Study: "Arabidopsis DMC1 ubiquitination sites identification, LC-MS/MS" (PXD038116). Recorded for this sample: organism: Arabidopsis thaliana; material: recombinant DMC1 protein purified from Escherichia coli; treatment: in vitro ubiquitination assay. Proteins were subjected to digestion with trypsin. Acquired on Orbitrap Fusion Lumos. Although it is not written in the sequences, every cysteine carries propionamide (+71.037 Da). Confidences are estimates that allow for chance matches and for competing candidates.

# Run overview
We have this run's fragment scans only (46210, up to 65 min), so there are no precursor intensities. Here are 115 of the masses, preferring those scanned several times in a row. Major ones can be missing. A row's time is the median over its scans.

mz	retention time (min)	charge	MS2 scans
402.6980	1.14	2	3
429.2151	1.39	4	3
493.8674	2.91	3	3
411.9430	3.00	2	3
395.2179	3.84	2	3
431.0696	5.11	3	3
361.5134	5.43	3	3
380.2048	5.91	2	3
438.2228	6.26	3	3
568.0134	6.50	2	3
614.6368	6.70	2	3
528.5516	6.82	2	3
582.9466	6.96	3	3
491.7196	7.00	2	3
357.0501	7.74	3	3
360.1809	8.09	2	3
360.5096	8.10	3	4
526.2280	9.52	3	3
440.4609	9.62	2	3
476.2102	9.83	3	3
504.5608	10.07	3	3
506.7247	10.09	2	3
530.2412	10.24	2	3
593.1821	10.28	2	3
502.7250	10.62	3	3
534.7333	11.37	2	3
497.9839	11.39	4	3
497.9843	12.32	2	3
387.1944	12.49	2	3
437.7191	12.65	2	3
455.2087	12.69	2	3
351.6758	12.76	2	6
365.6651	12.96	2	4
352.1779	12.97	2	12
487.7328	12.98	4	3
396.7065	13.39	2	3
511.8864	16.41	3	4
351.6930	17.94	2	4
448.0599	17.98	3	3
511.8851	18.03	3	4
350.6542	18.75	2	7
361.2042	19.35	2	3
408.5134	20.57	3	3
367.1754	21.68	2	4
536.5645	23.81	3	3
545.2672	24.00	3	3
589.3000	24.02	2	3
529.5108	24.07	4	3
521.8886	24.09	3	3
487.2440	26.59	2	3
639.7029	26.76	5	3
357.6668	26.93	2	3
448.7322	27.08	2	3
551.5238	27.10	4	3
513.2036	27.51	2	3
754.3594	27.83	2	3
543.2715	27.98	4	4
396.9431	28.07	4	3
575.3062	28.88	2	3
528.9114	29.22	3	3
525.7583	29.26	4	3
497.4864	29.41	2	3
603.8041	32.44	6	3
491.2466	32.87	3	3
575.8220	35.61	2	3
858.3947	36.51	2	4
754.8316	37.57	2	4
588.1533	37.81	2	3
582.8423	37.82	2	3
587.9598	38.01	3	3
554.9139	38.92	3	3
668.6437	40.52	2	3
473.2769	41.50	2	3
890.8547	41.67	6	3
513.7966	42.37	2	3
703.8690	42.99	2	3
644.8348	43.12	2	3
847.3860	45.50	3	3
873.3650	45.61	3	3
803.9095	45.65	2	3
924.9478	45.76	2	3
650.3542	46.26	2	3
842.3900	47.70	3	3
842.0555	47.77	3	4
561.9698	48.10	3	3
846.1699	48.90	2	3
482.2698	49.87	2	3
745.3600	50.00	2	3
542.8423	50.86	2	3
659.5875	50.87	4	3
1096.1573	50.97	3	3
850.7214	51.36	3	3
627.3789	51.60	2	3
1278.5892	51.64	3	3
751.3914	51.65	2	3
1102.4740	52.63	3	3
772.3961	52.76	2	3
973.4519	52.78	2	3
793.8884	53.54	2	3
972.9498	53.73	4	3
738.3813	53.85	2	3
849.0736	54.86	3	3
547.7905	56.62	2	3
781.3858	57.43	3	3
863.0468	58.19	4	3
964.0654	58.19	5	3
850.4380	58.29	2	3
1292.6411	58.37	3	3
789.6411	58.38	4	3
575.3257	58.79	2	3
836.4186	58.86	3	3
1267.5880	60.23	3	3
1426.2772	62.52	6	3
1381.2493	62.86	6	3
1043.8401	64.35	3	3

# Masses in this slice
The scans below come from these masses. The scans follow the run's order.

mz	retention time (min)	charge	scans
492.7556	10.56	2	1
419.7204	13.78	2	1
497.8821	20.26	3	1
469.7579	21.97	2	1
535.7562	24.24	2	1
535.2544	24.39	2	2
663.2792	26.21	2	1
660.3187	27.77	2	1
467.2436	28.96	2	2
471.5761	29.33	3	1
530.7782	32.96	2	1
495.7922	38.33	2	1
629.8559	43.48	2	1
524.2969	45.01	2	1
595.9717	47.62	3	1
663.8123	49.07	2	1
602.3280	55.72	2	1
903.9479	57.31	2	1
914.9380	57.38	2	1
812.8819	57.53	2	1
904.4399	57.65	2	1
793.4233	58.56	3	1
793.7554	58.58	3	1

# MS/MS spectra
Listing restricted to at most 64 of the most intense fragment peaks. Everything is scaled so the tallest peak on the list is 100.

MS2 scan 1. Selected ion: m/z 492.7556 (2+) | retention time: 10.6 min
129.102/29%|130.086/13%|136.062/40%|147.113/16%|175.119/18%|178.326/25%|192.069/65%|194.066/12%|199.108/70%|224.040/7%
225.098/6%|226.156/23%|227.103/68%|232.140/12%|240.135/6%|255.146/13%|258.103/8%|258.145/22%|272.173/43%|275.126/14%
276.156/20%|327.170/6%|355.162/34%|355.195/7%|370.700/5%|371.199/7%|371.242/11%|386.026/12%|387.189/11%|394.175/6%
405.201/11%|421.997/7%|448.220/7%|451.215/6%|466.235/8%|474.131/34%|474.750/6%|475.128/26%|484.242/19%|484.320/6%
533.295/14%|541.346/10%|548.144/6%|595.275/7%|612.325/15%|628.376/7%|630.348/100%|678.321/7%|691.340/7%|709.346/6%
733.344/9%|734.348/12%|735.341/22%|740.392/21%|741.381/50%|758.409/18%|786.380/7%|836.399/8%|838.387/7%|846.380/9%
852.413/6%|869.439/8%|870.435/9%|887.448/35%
Marked peaks: y1 +K at 147.113, y2 +E at 276.156, y3 +E at 405.201, y4 +K at 533.295, y5 +P at 630.348, y6 +Q at 758.409, y7 +E at 887.448, b2 +PE at 227.103, b3 +Q at 355.162, b6 +PKE at 709.346, y1-H2O at 129.102, y1-NH3 at 130.086, y2-H2O at 258.145, y3-H2O at 387.189, y6-H2O at 740.392, y6-NH3 at 741.381, y6-H2O^2 at 370.700, y7-H2O at 869.439, b6-H2O at 691.340, a2 at 199.108, a3 at 327.170, prec-NH3^2 at 484.242, int PK at 226.156, int PKE at 355.195
Peptide call: PEQPKEEK
Estimated probability: 0.99

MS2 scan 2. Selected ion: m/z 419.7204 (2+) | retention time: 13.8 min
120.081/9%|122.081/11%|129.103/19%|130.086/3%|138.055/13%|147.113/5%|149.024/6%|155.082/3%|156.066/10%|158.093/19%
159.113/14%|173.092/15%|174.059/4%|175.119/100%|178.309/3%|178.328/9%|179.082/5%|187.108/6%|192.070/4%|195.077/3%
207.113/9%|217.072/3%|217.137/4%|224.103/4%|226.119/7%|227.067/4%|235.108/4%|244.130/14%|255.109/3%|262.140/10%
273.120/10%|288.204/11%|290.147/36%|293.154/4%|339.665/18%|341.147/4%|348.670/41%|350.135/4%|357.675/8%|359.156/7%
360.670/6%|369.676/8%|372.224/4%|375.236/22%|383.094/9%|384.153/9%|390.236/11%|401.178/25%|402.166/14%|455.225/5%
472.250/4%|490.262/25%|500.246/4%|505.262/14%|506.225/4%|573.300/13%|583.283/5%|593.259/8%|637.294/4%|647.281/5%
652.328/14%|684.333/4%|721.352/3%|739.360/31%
Marked peaks: y1 +K at 147.113, y2 +D at 262.140, y3 +K at 390.236, y4 +D at 505.262, y5 +F at 652.328, y6 +S at 739.360, b2 +VS at 187.108, y1-H2O at 129.103, y1-NH3 at 130.086, y2-H2O at 244.130, y3-H2O at 372.224, y6-H2O at 721.352, a2 at 159.113, immonium F at 120.081
Peptide call: VSFDKDK
Estimated probability: 0.99

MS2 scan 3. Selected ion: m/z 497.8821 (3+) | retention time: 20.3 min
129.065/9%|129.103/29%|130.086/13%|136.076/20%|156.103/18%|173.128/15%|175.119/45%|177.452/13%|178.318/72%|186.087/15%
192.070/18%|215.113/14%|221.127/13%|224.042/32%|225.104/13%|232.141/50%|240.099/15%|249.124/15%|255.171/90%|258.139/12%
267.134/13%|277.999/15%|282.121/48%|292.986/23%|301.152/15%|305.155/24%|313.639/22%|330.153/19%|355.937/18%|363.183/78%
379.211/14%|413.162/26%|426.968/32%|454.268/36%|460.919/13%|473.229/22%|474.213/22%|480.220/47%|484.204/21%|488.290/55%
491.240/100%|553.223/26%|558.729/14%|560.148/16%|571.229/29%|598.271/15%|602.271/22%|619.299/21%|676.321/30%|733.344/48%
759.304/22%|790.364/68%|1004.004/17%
Marked peaks: none
Peptide call: unassigned

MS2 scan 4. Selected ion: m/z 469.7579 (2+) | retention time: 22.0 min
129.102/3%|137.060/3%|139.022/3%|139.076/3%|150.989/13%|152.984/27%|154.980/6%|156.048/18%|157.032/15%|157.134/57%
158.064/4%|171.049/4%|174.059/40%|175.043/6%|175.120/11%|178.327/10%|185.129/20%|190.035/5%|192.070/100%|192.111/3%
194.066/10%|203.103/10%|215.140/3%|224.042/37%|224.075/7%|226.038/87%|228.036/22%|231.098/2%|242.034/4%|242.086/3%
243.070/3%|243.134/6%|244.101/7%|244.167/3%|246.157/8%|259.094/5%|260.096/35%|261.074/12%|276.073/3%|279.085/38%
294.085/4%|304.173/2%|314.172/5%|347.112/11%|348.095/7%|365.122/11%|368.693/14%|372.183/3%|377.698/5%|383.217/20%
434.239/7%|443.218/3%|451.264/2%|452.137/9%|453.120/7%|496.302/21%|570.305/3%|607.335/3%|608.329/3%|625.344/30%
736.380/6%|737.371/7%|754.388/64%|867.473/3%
Marked peaks: y1 +R at 175.120, y2 +A at 246.157, y3 +H at 383.217, y4 +L at 496.302, y5 +E at 625.344, y6 +E at 754.388, y6^2 at 377.698, y7 +L at 867.473, y7^2 at 434.239, b2 +AL at 185.129, b3 +E at 314.172, b4 +E at 443.218, y5-H2O at 607.335, y5-H2O^2 at 304.173, y6-H2O at 736.380, y6-H2O^2 at 368.693, a2 at 157.134
Peptide call: ALEELHAR
Estimated probability: 0.99

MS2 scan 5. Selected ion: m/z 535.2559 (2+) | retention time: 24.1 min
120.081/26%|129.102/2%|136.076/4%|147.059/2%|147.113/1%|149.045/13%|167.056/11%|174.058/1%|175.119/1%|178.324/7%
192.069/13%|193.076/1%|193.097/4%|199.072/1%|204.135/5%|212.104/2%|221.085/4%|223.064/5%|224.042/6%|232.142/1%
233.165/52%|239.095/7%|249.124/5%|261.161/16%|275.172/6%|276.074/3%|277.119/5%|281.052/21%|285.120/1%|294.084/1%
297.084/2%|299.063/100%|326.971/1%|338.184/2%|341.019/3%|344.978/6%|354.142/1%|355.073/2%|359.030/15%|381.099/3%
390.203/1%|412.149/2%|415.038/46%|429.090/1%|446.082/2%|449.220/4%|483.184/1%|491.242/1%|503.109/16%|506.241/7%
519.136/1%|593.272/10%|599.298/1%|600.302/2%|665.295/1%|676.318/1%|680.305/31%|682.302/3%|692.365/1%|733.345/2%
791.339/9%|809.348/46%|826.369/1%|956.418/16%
Marked peaks: y1 +K at 147.113, y2 +G at 204.135, y3 +A at 275.172, y4 +C at 449.220, y5 +G at 506.241, y6 +S at 593.272, y7 +S at 680.305, y8 +E at 809.348, y9 +F at 956.418, b2 +LF at 261.161, b3 +E at 390.203, y1-H2O at 129.102, y8-H2O at 791.339, a2 at 233.165, int FE-CO at 249.124, int FE at 277.119, immonium F at 120.081
Peptide call: LFESSGCAGK
Estimated probability: 0.99

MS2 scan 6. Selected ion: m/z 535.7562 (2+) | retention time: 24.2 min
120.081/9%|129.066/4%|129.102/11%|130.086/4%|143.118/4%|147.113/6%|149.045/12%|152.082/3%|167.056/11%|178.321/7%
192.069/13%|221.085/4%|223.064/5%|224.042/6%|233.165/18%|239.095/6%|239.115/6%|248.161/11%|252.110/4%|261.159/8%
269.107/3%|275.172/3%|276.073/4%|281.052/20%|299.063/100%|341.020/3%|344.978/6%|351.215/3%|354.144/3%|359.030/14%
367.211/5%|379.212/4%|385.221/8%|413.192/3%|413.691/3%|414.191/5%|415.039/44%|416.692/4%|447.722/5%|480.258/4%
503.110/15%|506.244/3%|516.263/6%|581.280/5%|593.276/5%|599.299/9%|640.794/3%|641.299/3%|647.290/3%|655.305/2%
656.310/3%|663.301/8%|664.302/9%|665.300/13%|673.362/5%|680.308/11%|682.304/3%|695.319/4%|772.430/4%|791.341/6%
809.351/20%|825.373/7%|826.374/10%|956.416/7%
Marked peaks: y1 +K at 147.113, y3 +AG at 275.172, y5 +GC at 506.244, y6 +S at 593.276, y7 +S at 680.308, y8 +E at 809.351, y9 +F at 956.416, b2 +LF at 261.159, y1-H2O at 129.102, y1-NH3 at 130.086, y8-H2O at 791.341, a2 at 233.165, immonium F at 120.081
Peptide call: LFESSGCAGK via the M+1 peak
Estimated probability: 0.99

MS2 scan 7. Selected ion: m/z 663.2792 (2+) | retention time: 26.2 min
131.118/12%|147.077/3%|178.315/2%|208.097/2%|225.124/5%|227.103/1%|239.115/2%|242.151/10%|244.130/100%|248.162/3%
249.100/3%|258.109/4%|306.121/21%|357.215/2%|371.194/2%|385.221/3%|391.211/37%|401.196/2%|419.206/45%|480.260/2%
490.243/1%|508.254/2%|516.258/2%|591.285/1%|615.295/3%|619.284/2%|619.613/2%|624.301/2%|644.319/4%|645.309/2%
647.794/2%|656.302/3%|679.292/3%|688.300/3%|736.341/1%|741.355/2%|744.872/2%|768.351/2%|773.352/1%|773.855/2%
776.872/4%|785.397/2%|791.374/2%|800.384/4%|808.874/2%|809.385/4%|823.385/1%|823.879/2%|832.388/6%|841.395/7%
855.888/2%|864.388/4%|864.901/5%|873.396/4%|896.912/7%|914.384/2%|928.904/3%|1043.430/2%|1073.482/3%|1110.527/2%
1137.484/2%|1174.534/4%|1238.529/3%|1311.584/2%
Marked peaks: y7 at 914.384, y8 +E at 1043.430
Peptide call: GSHEYCDVMGR via the M+1 peak
Estimated probability: 0.40

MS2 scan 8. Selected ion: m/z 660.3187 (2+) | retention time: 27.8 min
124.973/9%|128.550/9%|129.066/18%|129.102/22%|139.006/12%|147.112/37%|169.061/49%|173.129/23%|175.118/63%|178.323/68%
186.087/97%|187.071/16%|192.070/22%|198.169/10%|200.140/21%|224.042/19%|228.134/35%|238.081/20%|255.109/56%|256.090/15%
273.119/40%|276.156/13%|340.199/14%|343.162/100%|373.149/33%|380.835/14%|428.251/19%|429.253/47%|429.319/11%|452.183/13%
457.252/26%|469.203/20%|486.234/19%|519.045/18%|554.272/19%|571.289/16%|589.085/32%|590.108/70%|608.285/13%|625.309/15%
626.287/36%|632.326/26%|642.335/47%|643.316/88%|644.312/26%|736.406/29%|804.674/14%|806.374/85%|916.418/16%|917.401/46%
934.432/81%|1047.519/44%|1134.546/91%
Marked peaks: y1 +K at 147.112, y2 +E at 276.156, y5 +NEL at 632.326, y6 +C at 806.374, y7 +Q at 934.432, y8 +L at 1047.519, y9 +S at 1134.546, b2 +GQ at 186.087, b3 +S at 273.119, y1-H2O at 129.102, y7-H2O at 916.418, y7-NH3 at 917.401, b2-NH3 at 169.061, b3-H2O at 255.109, b3-NH3 at 256.090
Peptide call: GQSLQCNELEK
Estimated probability: 0.99

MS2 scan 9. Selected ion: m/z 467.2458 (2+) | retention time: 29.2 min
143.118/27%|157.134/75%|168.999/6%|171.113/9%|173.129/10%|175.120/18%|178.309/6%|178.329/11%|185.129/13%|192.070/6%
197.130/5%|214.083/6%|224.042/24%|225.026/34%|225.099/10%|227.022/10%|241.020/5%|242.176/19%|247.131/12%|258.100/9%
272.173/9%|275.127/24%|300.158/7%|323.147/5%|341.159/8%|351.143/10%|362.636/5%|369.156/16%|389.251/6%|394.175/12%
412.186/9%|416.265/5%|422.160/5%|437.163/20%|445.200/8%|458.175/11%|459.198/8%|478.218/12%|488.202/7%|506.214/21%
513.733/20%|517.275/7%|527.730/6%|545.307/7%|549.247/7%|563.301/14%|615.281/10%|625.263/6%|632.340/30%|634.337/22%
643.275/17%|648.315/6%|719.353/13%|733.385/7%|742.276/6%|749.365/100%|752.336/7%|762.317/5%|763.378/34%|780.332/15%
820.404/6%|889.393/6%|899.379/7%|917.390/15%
Marked peaks: y1 +R at 175.120, y3 +IT at 389.251, y4 +C at 563.301, y5 +A at 634.337, y6 +D at 749.365, b2 +AI at 185.129, b3 +D at 300.158, a2 at 157.134
Peptide call: AIDACITR
Estimated probability: 0.99

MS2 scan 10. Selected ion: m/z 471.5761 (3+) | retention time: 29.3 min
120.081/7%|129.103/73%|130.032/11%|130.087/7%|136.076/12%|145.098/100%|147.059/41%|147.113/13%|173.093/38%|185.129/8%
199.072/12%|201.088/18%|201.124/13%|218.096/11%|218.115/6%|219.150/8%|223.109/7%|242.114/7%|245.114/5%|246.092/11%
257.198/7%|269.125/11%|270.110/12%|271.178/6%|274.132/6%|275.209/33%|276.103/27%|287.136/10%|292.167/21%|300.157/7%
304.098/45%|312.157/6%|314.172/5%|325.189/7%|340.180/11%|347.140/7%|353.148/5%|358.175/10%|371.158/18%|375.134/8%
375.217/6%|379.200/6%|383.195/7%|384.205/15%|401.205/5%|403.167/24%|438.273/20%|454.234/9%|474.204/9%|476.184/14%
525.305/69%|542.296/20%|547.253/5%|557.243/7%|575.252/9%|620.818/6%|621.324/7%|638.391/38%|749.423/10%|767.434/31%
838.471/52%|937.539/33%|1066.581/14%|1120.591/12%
Marked peaks: y1 +K at 147.113, y2 +K at 275.209, y3 +Y at 438.273, y4 +S at 525.305, y5 +I at 638.391, y6 +E at 767.434, y7 +A at 838.471, y8 +V at 937.539, y9 +E at 1066.581, y10^2 +C at 620.818, b2 +TA at 173.093, b3 +C at 347.140, b4 +E at 476.184, b5 +V at 575.252, y1-H2O at 129.103, y1-NH3 at 130.087, y2-H2O at 257.198, y6-H2O at 749.423, y6-H2O^2 at 375.217, b5-H2O at 557.243, a2 at 145.098, a5 at 547.253, int AE at 201.088, int IS at 201.124, int AC-CO at 218.096, int AC at 246.092, int CE-CO at 276.103, int YK at 292.167, int EVA at 300.157, int CE at 304.098, int AEI at 314.172, int ACE at 375.134, int SYK at 379.200, int AEIS at 401.205, int CEV at 403.167, int ACEV at 474.204, immonium Y at 136.076, y10^2 13C at 621.324
Peptide call: TACEVAEISYKK
Estimated probability: 0.99

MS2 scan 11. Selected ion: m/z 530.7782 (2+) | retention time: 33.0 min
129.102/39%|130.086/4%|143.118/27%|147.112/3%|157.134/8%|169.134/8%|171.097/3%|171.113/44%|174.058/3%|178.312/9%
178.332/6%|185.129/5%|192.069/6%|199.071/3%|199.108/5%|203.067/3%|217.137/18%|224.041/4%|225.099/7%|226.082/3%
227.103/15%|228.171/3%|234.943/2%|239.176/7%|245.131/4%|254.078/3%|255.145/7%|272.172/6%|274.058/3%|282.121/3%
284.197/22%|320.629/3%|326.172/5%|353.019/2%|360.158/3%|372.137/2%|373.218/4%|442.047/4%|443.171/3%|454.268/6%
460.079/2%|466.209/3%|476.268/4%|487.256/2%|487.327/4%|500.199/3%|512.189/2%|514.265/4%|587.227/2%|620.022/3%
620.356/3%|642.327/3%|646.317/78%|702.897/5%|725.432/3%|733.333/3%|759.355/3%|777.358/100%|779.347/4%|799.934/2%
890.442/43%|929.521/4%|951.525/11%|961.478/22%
Marked peaks: y2 +PR at 272.172, y3 +T at 373.218, y6 +DGT at 646.317, y7 +M at 777.358, y8 +I at 890.442, y9 +A at 961.478, b2 +VA at 171.113, b3 +I at 284.197, y2-NH3 at 255.145, y5-NH3 at 514.265, a2 at 143.118, int AI-CO at 157.134, int AI at 185.129, int TP at 199.108, int IM-CO at 217.137, int IM at 245.131, int IMD at 360.158
Peptide call: VAIMDGTTPR
Estimated probability: 0.99

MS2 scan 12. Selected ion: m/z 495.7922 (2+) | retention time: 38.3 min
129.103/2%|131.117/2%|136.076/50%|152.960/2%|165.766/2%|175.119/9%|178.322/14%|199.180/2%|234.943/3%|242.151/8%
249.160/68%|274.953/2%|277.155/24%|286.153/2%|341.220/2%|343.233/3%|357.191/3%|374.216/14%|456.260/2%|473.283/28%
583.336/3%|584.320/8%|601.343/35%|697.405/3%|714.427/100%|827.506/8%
Marked peaks: y1 +R at 175.119, y3 +AQ at 374.216, y4 +V at 473.283, y5 +Q at 601.343, y6 +L at 714.427, y7 +I at 827.506, b2 +YI at 277.155, y2-NH3 at 286.153, y3-NH3 at 357.191, y4-NH3 at 456.260, y5-NH3 at 584.320, y6-NH3 at 697.405, a2 at 249.160, int LQ at 242.151, int LQV at 341.220, immonium Y at 136.076
Peptide call: YILQVAQR
Estimated probability: 0.99

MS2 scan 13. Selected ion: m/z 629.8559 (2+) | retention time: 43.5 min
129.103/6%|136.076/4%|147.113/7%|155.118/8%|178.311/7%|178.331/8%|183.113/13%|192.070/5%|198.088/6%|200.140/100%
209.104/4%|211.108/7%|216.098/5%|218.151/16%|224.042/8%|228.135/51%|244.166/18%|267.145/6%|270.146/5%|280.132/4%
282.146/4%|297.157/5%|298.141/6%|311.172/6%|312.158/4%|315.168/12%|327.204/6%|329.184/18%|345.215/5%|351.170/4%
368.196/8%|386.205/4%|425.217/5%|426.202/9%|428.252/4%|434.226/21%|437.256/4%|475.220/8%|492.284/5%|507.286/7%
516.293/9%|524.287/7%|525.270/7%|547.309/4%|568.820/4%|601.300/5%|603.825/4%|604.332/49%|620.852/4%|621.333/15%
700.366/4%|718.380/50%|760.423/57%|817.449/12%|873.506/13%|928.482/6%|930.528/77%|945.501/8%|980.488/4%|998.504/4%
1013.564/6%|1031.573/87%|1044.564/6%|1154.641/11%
Marked peaks: y1 +K at 147.113, y2 +A at 218.151, y7 at 760.423, y8 +L at 873.506, y8^2 at 437.256, y9 +G at 930.528, b3 +QIS at 329.184, b4 +G at 386.205, b7 +LSN at 700.366, b9 +EV at 928.482, y1-H2O at 129.103, y2-H2O at 200.140, y8-H2O^2 at 428.252, b3-H2O at 311.172, b3-NH3 at 312.158, b4-H2O at 368.196, prec-H2O^2 at 620.852, int LSN-H2O at 297.157, int LSN at 315.168
Peptide call: QISGLSNEVIAK
Estimated probability: 0.80
Other possibilities: QSIGLSNEVIAK, 0.15
Two adjacent residues could be the other way round.

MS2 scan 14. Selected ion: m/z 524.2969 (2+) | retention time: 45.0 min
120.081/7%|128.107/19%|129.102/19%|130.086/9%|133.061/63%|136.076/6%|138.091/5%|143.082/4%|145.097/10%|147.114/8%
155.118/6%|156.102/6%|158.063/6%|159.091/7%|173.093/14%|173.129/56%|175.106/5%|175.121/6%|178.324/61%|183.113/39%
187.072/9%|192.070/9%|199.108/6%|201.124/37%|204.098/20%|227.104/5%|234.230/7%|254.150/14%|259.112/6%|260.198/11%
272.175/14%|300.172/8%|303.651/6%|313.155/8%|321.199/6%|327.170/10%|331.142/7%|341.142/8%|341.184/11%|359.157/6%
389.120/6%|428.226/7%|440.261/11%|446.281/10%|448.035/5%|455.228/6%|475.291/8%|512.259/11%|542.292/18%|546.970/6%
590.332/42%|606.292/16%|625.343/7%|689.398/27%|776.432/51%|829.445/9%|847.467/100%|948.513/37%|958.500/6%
Marked peaks: y1 +K at 147.114, y2 +I at 260.198, y3 +W at 446.281, y5 +GS at 590.332, y6 +V at 689.398, y7 +S at 776.432, y8 +A at 847.467, y9 +T at 948.513, b2 +VT at 201.124, y1-H2O at 129.102, y1-NH3 at 130.086, b2-H2O at 183.113, b3-H2O at 254.150, b4-H2O at 341.184, a2 at 173.129, int TA-CO at 145.097, int TA at 173.093, int WI-CO at 272.175, int WI at 300.172, int GSW at 331.142, immonium W at 159.091
Peptide call: VTASVGSWIK
Estimated probability: 0.99

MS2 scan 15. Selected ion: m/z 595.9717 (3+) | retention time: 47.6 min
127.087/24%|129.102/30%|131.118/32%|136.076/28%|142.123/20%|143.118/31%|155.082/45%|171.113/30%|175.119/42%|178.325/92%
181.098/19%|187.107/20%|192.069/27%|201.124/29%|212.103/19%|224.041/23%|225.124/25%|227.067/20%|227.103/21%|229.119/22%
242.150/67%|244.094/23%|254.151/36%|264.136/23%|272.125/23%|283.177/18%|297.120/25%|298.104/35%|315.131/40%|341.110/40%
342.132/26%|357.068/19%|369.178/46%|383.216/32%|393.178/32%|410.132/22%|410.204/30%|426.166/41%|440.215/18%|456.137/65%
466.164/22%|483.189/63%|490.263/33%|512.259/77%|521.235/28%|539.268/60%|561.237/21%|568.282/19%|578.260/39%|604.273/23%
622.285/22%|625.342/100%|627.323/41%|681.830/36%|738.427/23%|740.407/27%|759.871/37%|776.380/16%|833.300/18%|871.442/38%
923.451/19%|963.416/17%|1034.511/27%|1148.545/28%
Marked peaks: y4 at 490.263, y5 +H at 627.323, y6 +L at 740.407, y7 +M at 871.442, y8 +Y at 1034.511, y9 +N at 1148.545, y11^2 +DV at 681.830, y13^2 +GV at 759.871, y14^3 +P at 539.268, b2 +LG at 171.113, y1-H2O at 129.102, a2 at 143.118, immonium Y at 136.076
Peptide call: LGPGVDVNYMLHTQNK
Estimated probability: 0.99

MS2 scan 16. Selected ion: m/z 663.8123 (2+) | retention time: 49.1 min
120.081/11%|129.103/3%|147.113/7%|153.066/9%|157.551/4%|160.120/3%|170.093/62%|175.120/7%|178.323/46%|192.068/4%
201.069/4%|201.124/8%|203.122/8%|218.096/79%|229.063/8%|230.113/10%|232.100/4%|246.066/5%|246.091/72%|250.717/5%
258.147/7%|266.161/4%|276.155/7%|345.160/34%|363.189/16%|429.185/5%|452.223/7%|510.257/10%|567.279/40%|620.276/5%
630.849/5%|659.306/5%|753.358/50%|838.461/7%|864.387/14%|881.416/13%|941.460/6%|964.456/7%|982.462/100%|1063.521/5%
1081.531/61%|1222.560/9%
Marked peaks: y1 +K at 147.113, y2 +E at 276.155, y3 +S at 363.189, y4 +F at 510.257, y5 +G at 567.279, y6 +W at 753.358, y7 +Q at 881.416, y8 +T at 982.462, y9 +V at 1081.531, b2 +NM at 246.091, b3 +V at 345.160, y1-H2O at 129.103, y2-H2O at 258.147, y7-NH3 at 864.387, y8-H2O at 964.456, y9-H2O at 1063.521, b2-NH3 at 229.063, b4-NH3 at 429.185, a2 at 218.096, int VT at 201.124, int TQ at 230.113, immonium F at 120.081
Peptide call: NMVTQWGFSEK
Estimated probability: 0.99

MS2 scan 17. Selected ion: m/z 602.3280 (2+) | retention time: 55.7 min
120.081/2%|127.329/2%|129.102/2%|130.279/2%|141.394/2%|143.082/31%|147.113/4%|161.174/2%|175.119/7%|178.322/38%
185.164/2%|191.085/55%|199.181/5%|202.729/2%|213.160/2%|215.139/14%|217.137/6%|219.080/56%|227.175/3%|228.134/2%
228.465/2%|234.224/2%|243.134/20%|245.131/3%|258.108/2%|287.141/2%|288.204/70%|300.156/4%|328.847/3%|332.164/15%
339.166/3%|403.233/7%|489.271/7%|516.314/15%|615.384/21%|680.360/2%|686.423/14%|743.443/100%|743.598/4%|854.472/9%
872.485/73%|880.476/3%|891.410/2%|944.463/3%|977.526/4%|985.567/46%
Marked peaks: y1 +R at 175.119, y2 +I at 288.204, y3 +D at 403.233, y4 +L at 516.314, y5 +V at 615.384, y6 +A at 686.423, y7 +G at 743.443, y8 +E at 872.485, y9 +L at 985.567, b2 +SM at 219.080, b3 +L at 332.164, y8-H2O at 854.472, a2 at 191.085, int VL-CO at 185.164, int VL at 213.160, int LE-CO at 215.139, int ML-CO at 217.137, int GAV at 228.134, int LE at 243.134, int ML at 245.131, int EGA at 258.108, int LEG at 300.156
Peptide call: SMLEGAVLDIR
Estimated probability: 0.99

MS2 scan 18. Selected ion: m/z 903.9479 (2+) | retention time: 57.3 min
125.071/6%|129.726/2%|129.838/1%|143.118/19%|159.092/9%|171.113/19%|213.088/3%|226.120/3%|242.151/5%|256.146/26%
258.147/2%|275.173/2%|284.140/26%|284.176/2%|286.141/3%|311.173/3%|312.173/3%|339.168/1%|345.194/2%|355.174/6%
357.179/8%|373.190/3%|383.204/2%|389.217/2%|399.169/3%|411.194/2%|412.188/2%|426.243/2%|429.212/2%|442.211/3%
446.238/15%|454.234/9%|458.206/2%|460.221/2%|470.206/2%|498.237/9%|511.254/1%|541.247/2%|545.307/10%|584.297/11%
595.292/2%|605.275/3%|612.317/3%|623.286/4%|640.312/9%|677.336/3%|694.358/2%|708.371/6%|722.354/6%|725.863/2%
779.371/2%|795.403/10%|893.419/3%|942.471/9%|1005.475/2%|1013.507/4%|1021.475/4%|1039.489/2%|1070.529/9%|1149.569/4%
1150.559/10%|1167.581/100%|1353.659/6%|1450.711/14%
Marked peaks: y2 +QK at 275.173, y3 +N at 389.217, y4 +G at 446.238, y5 +V at 545.307, y6 +Y at 708.371, y7 +S at 795.403, y8 +F at 942.471, y9 +A at 1013.507, y10 +G at 1070.529, y11 +P at 1167.581, y11^2 at 584.297, y12 +W at 1353.659, y12^2 at 677.336, y13 +P at 1450.711, y13^2 at 725.863, b2 +AV at 171.113, b3 +A at 242.151, b4 +D at 357.179, b5 +P at 454.234, b6 +W at 640.312, y2-NH3 at 258.147, y4-NH3 at 429.212, y11-H2O at 1149.569, y11-NH3 at 1150.559, b4-H2O at 339.168, a2 at 143.118, a6 at 612.317, int DP at 213.088, int PGA at 226.120, int PW-CO at 256.146, int PW at 284.140, int VAD at 286.141, int PGAF at 373.190, int DPW at 399.169, int PGAFS at 460.221, int ADPW at 470.206, int PGAFSY at 623.286, immonium W at 159.092
Peptide call: AVADPWPGAFSYVGNQK
Estimated probability: 0.99

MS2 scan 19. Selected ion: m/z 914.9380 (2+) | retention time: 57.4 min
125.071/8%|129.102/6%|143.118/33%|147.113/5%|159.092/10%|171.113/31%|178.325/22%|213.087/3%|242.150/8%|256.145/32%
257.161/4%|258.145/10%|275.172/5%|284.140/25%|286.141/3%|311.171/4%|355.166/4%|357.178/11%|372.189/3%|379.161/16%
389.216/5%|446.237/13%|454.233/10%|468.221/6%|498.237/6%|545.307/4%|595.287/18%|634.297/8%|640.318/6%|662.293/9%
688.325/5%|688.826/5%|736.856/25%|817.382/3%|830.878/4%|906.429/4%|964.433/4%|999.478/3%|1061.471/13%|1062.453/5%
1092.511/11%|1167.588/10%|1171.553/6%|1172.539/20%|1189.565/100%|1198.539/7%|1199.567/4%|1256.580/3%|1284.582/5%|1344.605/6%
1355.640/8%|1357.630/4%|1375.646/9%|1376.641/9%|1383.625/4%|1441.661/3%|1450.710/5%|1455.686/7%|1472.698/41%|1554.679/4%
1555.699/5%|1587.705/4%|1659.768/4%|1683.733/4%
Marked peaks: none
Peptide call: not identified

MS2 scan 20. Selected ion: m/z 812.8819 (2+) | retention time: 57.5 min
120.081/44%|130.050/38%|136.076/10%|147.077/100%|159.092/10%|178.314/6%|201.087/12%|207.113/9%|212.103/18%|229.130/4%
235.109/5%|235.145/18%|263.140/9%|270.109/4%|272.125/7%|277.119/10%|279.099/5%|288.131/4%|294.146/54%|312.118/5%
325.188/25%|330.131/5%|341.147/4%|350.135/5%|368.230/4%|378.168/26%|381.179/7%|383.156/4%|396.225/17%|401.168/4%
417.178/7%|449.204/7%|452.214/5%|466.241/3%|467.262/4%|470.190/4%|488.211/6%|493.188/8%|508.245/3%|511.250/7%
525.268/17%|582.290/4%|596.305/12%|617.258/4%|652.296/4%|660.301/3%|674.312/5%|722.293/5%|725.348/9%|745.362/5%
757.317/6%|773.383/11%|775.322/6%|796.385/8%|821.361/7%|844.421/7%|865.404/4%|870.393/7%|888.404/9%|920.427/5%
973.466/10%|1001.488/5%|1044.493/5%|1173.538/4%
Marked peaks: y1 +Q at 147.077, y2 +F at 294.146, y3 +S at 381.179, y4 +A at 452.214, y6 +AE at 652.296, b2 +VY at 263.140, b3 +D at 378.168, b4 +A at 449.204, b6 +PN at 660.301, b7 +L at 773.383, b8 +A at 844.421, b9 +E at 973.466, b10 +A at 1044.493, b11 +E at 1173.538, y1-NH3 at 130.050, y2-NH3 at 277.119, a2 at 235.145, int AE at 201.087, int SF-CO at 207.113, int PN at 212.103, int SF at 235.109, int AEA at 272.125, int YD at 279.099, int EAE-H2O at 312.118, int PNL at 325.188, int EAE at 330.131, int YDA at 350.135, int APNL at 396.225, int AEAE at 401.168, int PNLAE at 525.268, int PNLAEA at 596.305, immonium F at 120.081, immonium Y at 136.076
Peptide call: VYDAPNLAEAEASFQ
Estimated probability: 0.99

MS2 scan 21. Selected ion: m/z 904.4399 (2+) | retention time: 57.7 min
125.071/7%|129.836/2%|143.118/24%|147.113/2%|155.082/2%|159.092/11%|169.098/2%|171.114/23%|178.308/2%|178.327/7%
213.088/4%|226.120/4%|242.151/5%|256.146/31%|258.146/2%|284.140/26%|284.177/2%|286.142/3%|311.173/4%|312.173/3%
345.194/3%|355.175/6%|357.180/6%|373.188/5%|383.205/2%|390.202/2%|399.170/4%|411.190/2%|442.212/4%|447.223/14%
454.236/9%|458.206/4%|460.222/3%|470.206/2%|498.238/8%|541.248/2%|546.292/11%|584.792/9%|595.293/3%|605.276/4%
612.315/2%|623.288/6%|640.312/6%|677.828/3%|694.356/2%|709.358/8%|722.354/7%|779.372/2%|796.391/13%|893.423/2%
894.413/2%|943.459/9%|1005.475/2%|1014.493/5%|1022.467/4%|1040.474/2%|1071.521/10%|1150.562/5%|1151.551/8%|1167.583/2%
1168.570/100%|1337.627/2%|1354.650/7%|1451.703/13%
Compared with scan 18, the neutral mass is about 0.98 Da heavier. Recurring here: that scan's b2, b3, b4, b5 and b6. Shifted by that mass: that scan's y3 to 390.202, y4 to 447.223, y5 to 546.292, y6 to 709.358, y7 to 796.391.
Marked peaks: y1 +K at 147.113, y3 +N[Deamidated]Q at 390.202, y4 +G at 447.223, y5 +V at 546.292, y6 +Y at 709.358, y7 +S at 796.391, y8 +F at 943.459, y9 +A at 1014.493, y10 +G at 1071.521, y11 +P at 1168.570, y11^2 at 584.792, y12 +W at 1354.650, y12^2 at 677.828, y13 +P at 1451.703, b2 +AV at 171.114, b3 +A at 242.151, b4 +D at 357.180, b5 +P at 454.236, b6 +W at 640.312, y2-NH3 at 258.146, y7-NH3 at 779.372, y11-H2O at 1150.562, y11-NH3 at 1151.551, y12-NH3 at 1337.627, a2 at 143.118, a6 at 612.315, int PG at 155.082, int DP at 213.088, int PGA at 226.120, int PW-CO at 256.146, int PW at 284.140, int VAD at 286.142, int PGAF at 373.188, int DPW at 399.170, int PGAFS at 460.222, int ADPW at 470.206, int PGAFSY at 623.288, immonium W at 159.092
Peptide call: AVADPWPGAFSYVGN[Deamidated]QK
Estimated probability: 0.50
Other possibilities: AVADPWPGAFSYVGNQ[Deamidated]K, 0.50
The fragments leave the site open.

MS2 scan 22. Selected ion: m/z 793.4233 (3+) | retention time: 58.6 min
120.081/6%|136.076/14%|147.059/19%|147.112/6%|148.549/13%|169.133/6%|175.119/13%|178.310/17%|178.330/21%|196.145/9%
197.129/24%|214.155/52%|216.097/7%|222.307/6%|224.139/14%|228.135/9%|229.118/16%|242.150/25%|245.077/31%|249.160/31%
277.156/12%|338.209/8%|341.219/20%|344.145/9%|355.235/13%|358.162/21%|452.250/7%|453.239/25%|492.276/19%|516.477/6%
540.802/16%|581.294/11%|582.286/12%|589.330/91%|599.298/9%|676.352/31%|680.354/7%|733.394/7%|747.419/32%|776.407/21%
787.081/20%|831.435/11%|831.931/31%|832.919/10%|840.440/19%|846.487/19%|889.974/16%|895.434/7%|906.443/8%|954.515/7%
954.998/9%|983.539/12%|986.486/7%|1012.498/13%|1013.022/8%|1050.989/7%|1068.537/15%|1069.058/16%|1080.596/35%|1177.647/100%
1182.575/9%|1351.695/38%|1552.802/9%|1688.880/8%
Marked peaks: y1 +R at 175.119, y6 at 747.419, y7 +V at 846.487, y8 +H at 983.539, y8^2 at 492.276, y9 +P at 1080.596, y9^2 at 540.802, y10 +P at 1177.647, y10^2 at 589.330, y11 +C at 1351.695, y11^2 at 676.352, y13^2 +SI at 776.407, y14^2 +Q at 840.440, y15^2 +V at 889.974, y18^2 +LDE at 1068.537, b2 +QL at 242.150, b3 +L at 355.235, b5 +DE at 599.298, y14-H2O^2 at 831.435, y14-NH3^2 at 831.931, b2-H2O at 224.139, b3-NH3 at 338.209, b4-H2O at 452.250, b4-NH3 at 453.239, b5-H2O at 581.294, b6-H2O at 680.354, b10-H2O at 1182.575, a2 at 214.155, prec-H2O^3 at 787.081, int QS at 216.097, int VQ at 228.135, int LD at 229.118, int DE at 245.077, int DEV at 344.145, int LDE at 358.162
Peptide call: QLLDEVQSICPPHVTIMQVR via the M+1 peak
Estimated probability: 0.99

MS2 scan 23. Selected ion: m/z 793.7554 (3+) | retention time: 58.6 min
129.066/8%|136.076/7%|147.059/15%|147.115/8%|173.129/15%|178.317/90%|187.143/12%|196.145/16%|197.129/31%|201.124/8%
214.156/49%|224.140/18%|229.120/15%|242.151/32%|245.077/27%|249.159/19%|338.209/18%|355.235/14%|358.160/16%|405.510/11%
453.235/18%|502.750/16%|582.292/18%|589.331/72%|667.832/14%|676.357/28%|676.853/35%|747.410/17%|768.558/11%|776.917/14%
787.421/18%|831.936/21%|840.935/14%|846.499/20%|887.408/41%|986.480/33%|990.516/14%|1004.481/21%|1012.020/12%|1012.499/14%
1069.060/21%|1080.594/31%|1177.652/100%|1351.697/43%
Marked peaks: y6 at 747.410, y7 +V at 846.499, y9 +PH at 1080.594, y10 +P at 1177.652, y10^2 at 589.331, y11 +C at 1351.697, y11^2 at 676.357, y17^2 at 1012.020, b2 +QL at 242.151, b3 +L at 355.235, y11-NH3^2 at 667.832, y14-NH3^2 at 831.936, b2-H2O at 224.140, b3-NH3 at 338.209, b4-NH3 at 453.235, a2 at 214.156, prec-NH3^3 at 787.421, int SI-CO at 173.129, int SI at 201.124, int LD at 229.120, int DE at 245.077, int LDE at 358.160, y11^2 13C at 676.853
Peptide call: QLLDEVQSICPPHVTIMQVR via the M+2 peak
Estimated probability: 0.85

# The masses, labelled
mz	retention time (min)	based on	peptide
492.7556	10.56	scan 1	PEQPKEEK
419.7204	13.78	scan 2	VSFDKDK
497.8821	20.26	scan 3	unknown
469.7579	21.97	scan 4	ALEELHAR
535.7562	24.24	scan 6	LFESSGCAGK via the M+1 peak
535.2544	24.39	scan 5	LFESSGCAGK
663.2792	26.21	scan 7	GSHEYCDVMGR via the M+1 peak (only a guess)
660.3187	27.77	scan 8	GQSLQCNELEK
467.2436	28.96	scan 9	AIDACITR
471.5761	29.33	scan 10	TACEVAEISYKK
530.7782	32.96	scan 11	VAIMDGTTPR
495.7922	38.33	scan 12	YILQVAQR
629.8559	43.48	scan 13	QISGLSNEVIAK (uncertain)
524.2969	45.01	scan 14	VTASVGSWIK
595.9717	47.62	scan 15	LGPGVDVNYMLHTQNK
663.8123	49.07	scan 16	NMVTQWGFSEK
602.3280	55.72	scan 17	SMLEGAVLDIR
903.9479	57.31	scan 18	AVADPWPGAFSYVGNQK
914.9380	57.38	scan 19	unknown
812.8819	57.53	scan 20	VYDAPNLAEAEASFQ
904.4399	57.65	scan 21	AVADPWPGAFSYVGN[Deamidated]QK (site uncertain)
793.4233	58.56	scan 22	QLLDEVQSICPPHVTIMQVR via the M+1 peak
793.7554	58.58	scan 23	QLLDEVQSICPPHVTIMQVR via the M+2 peak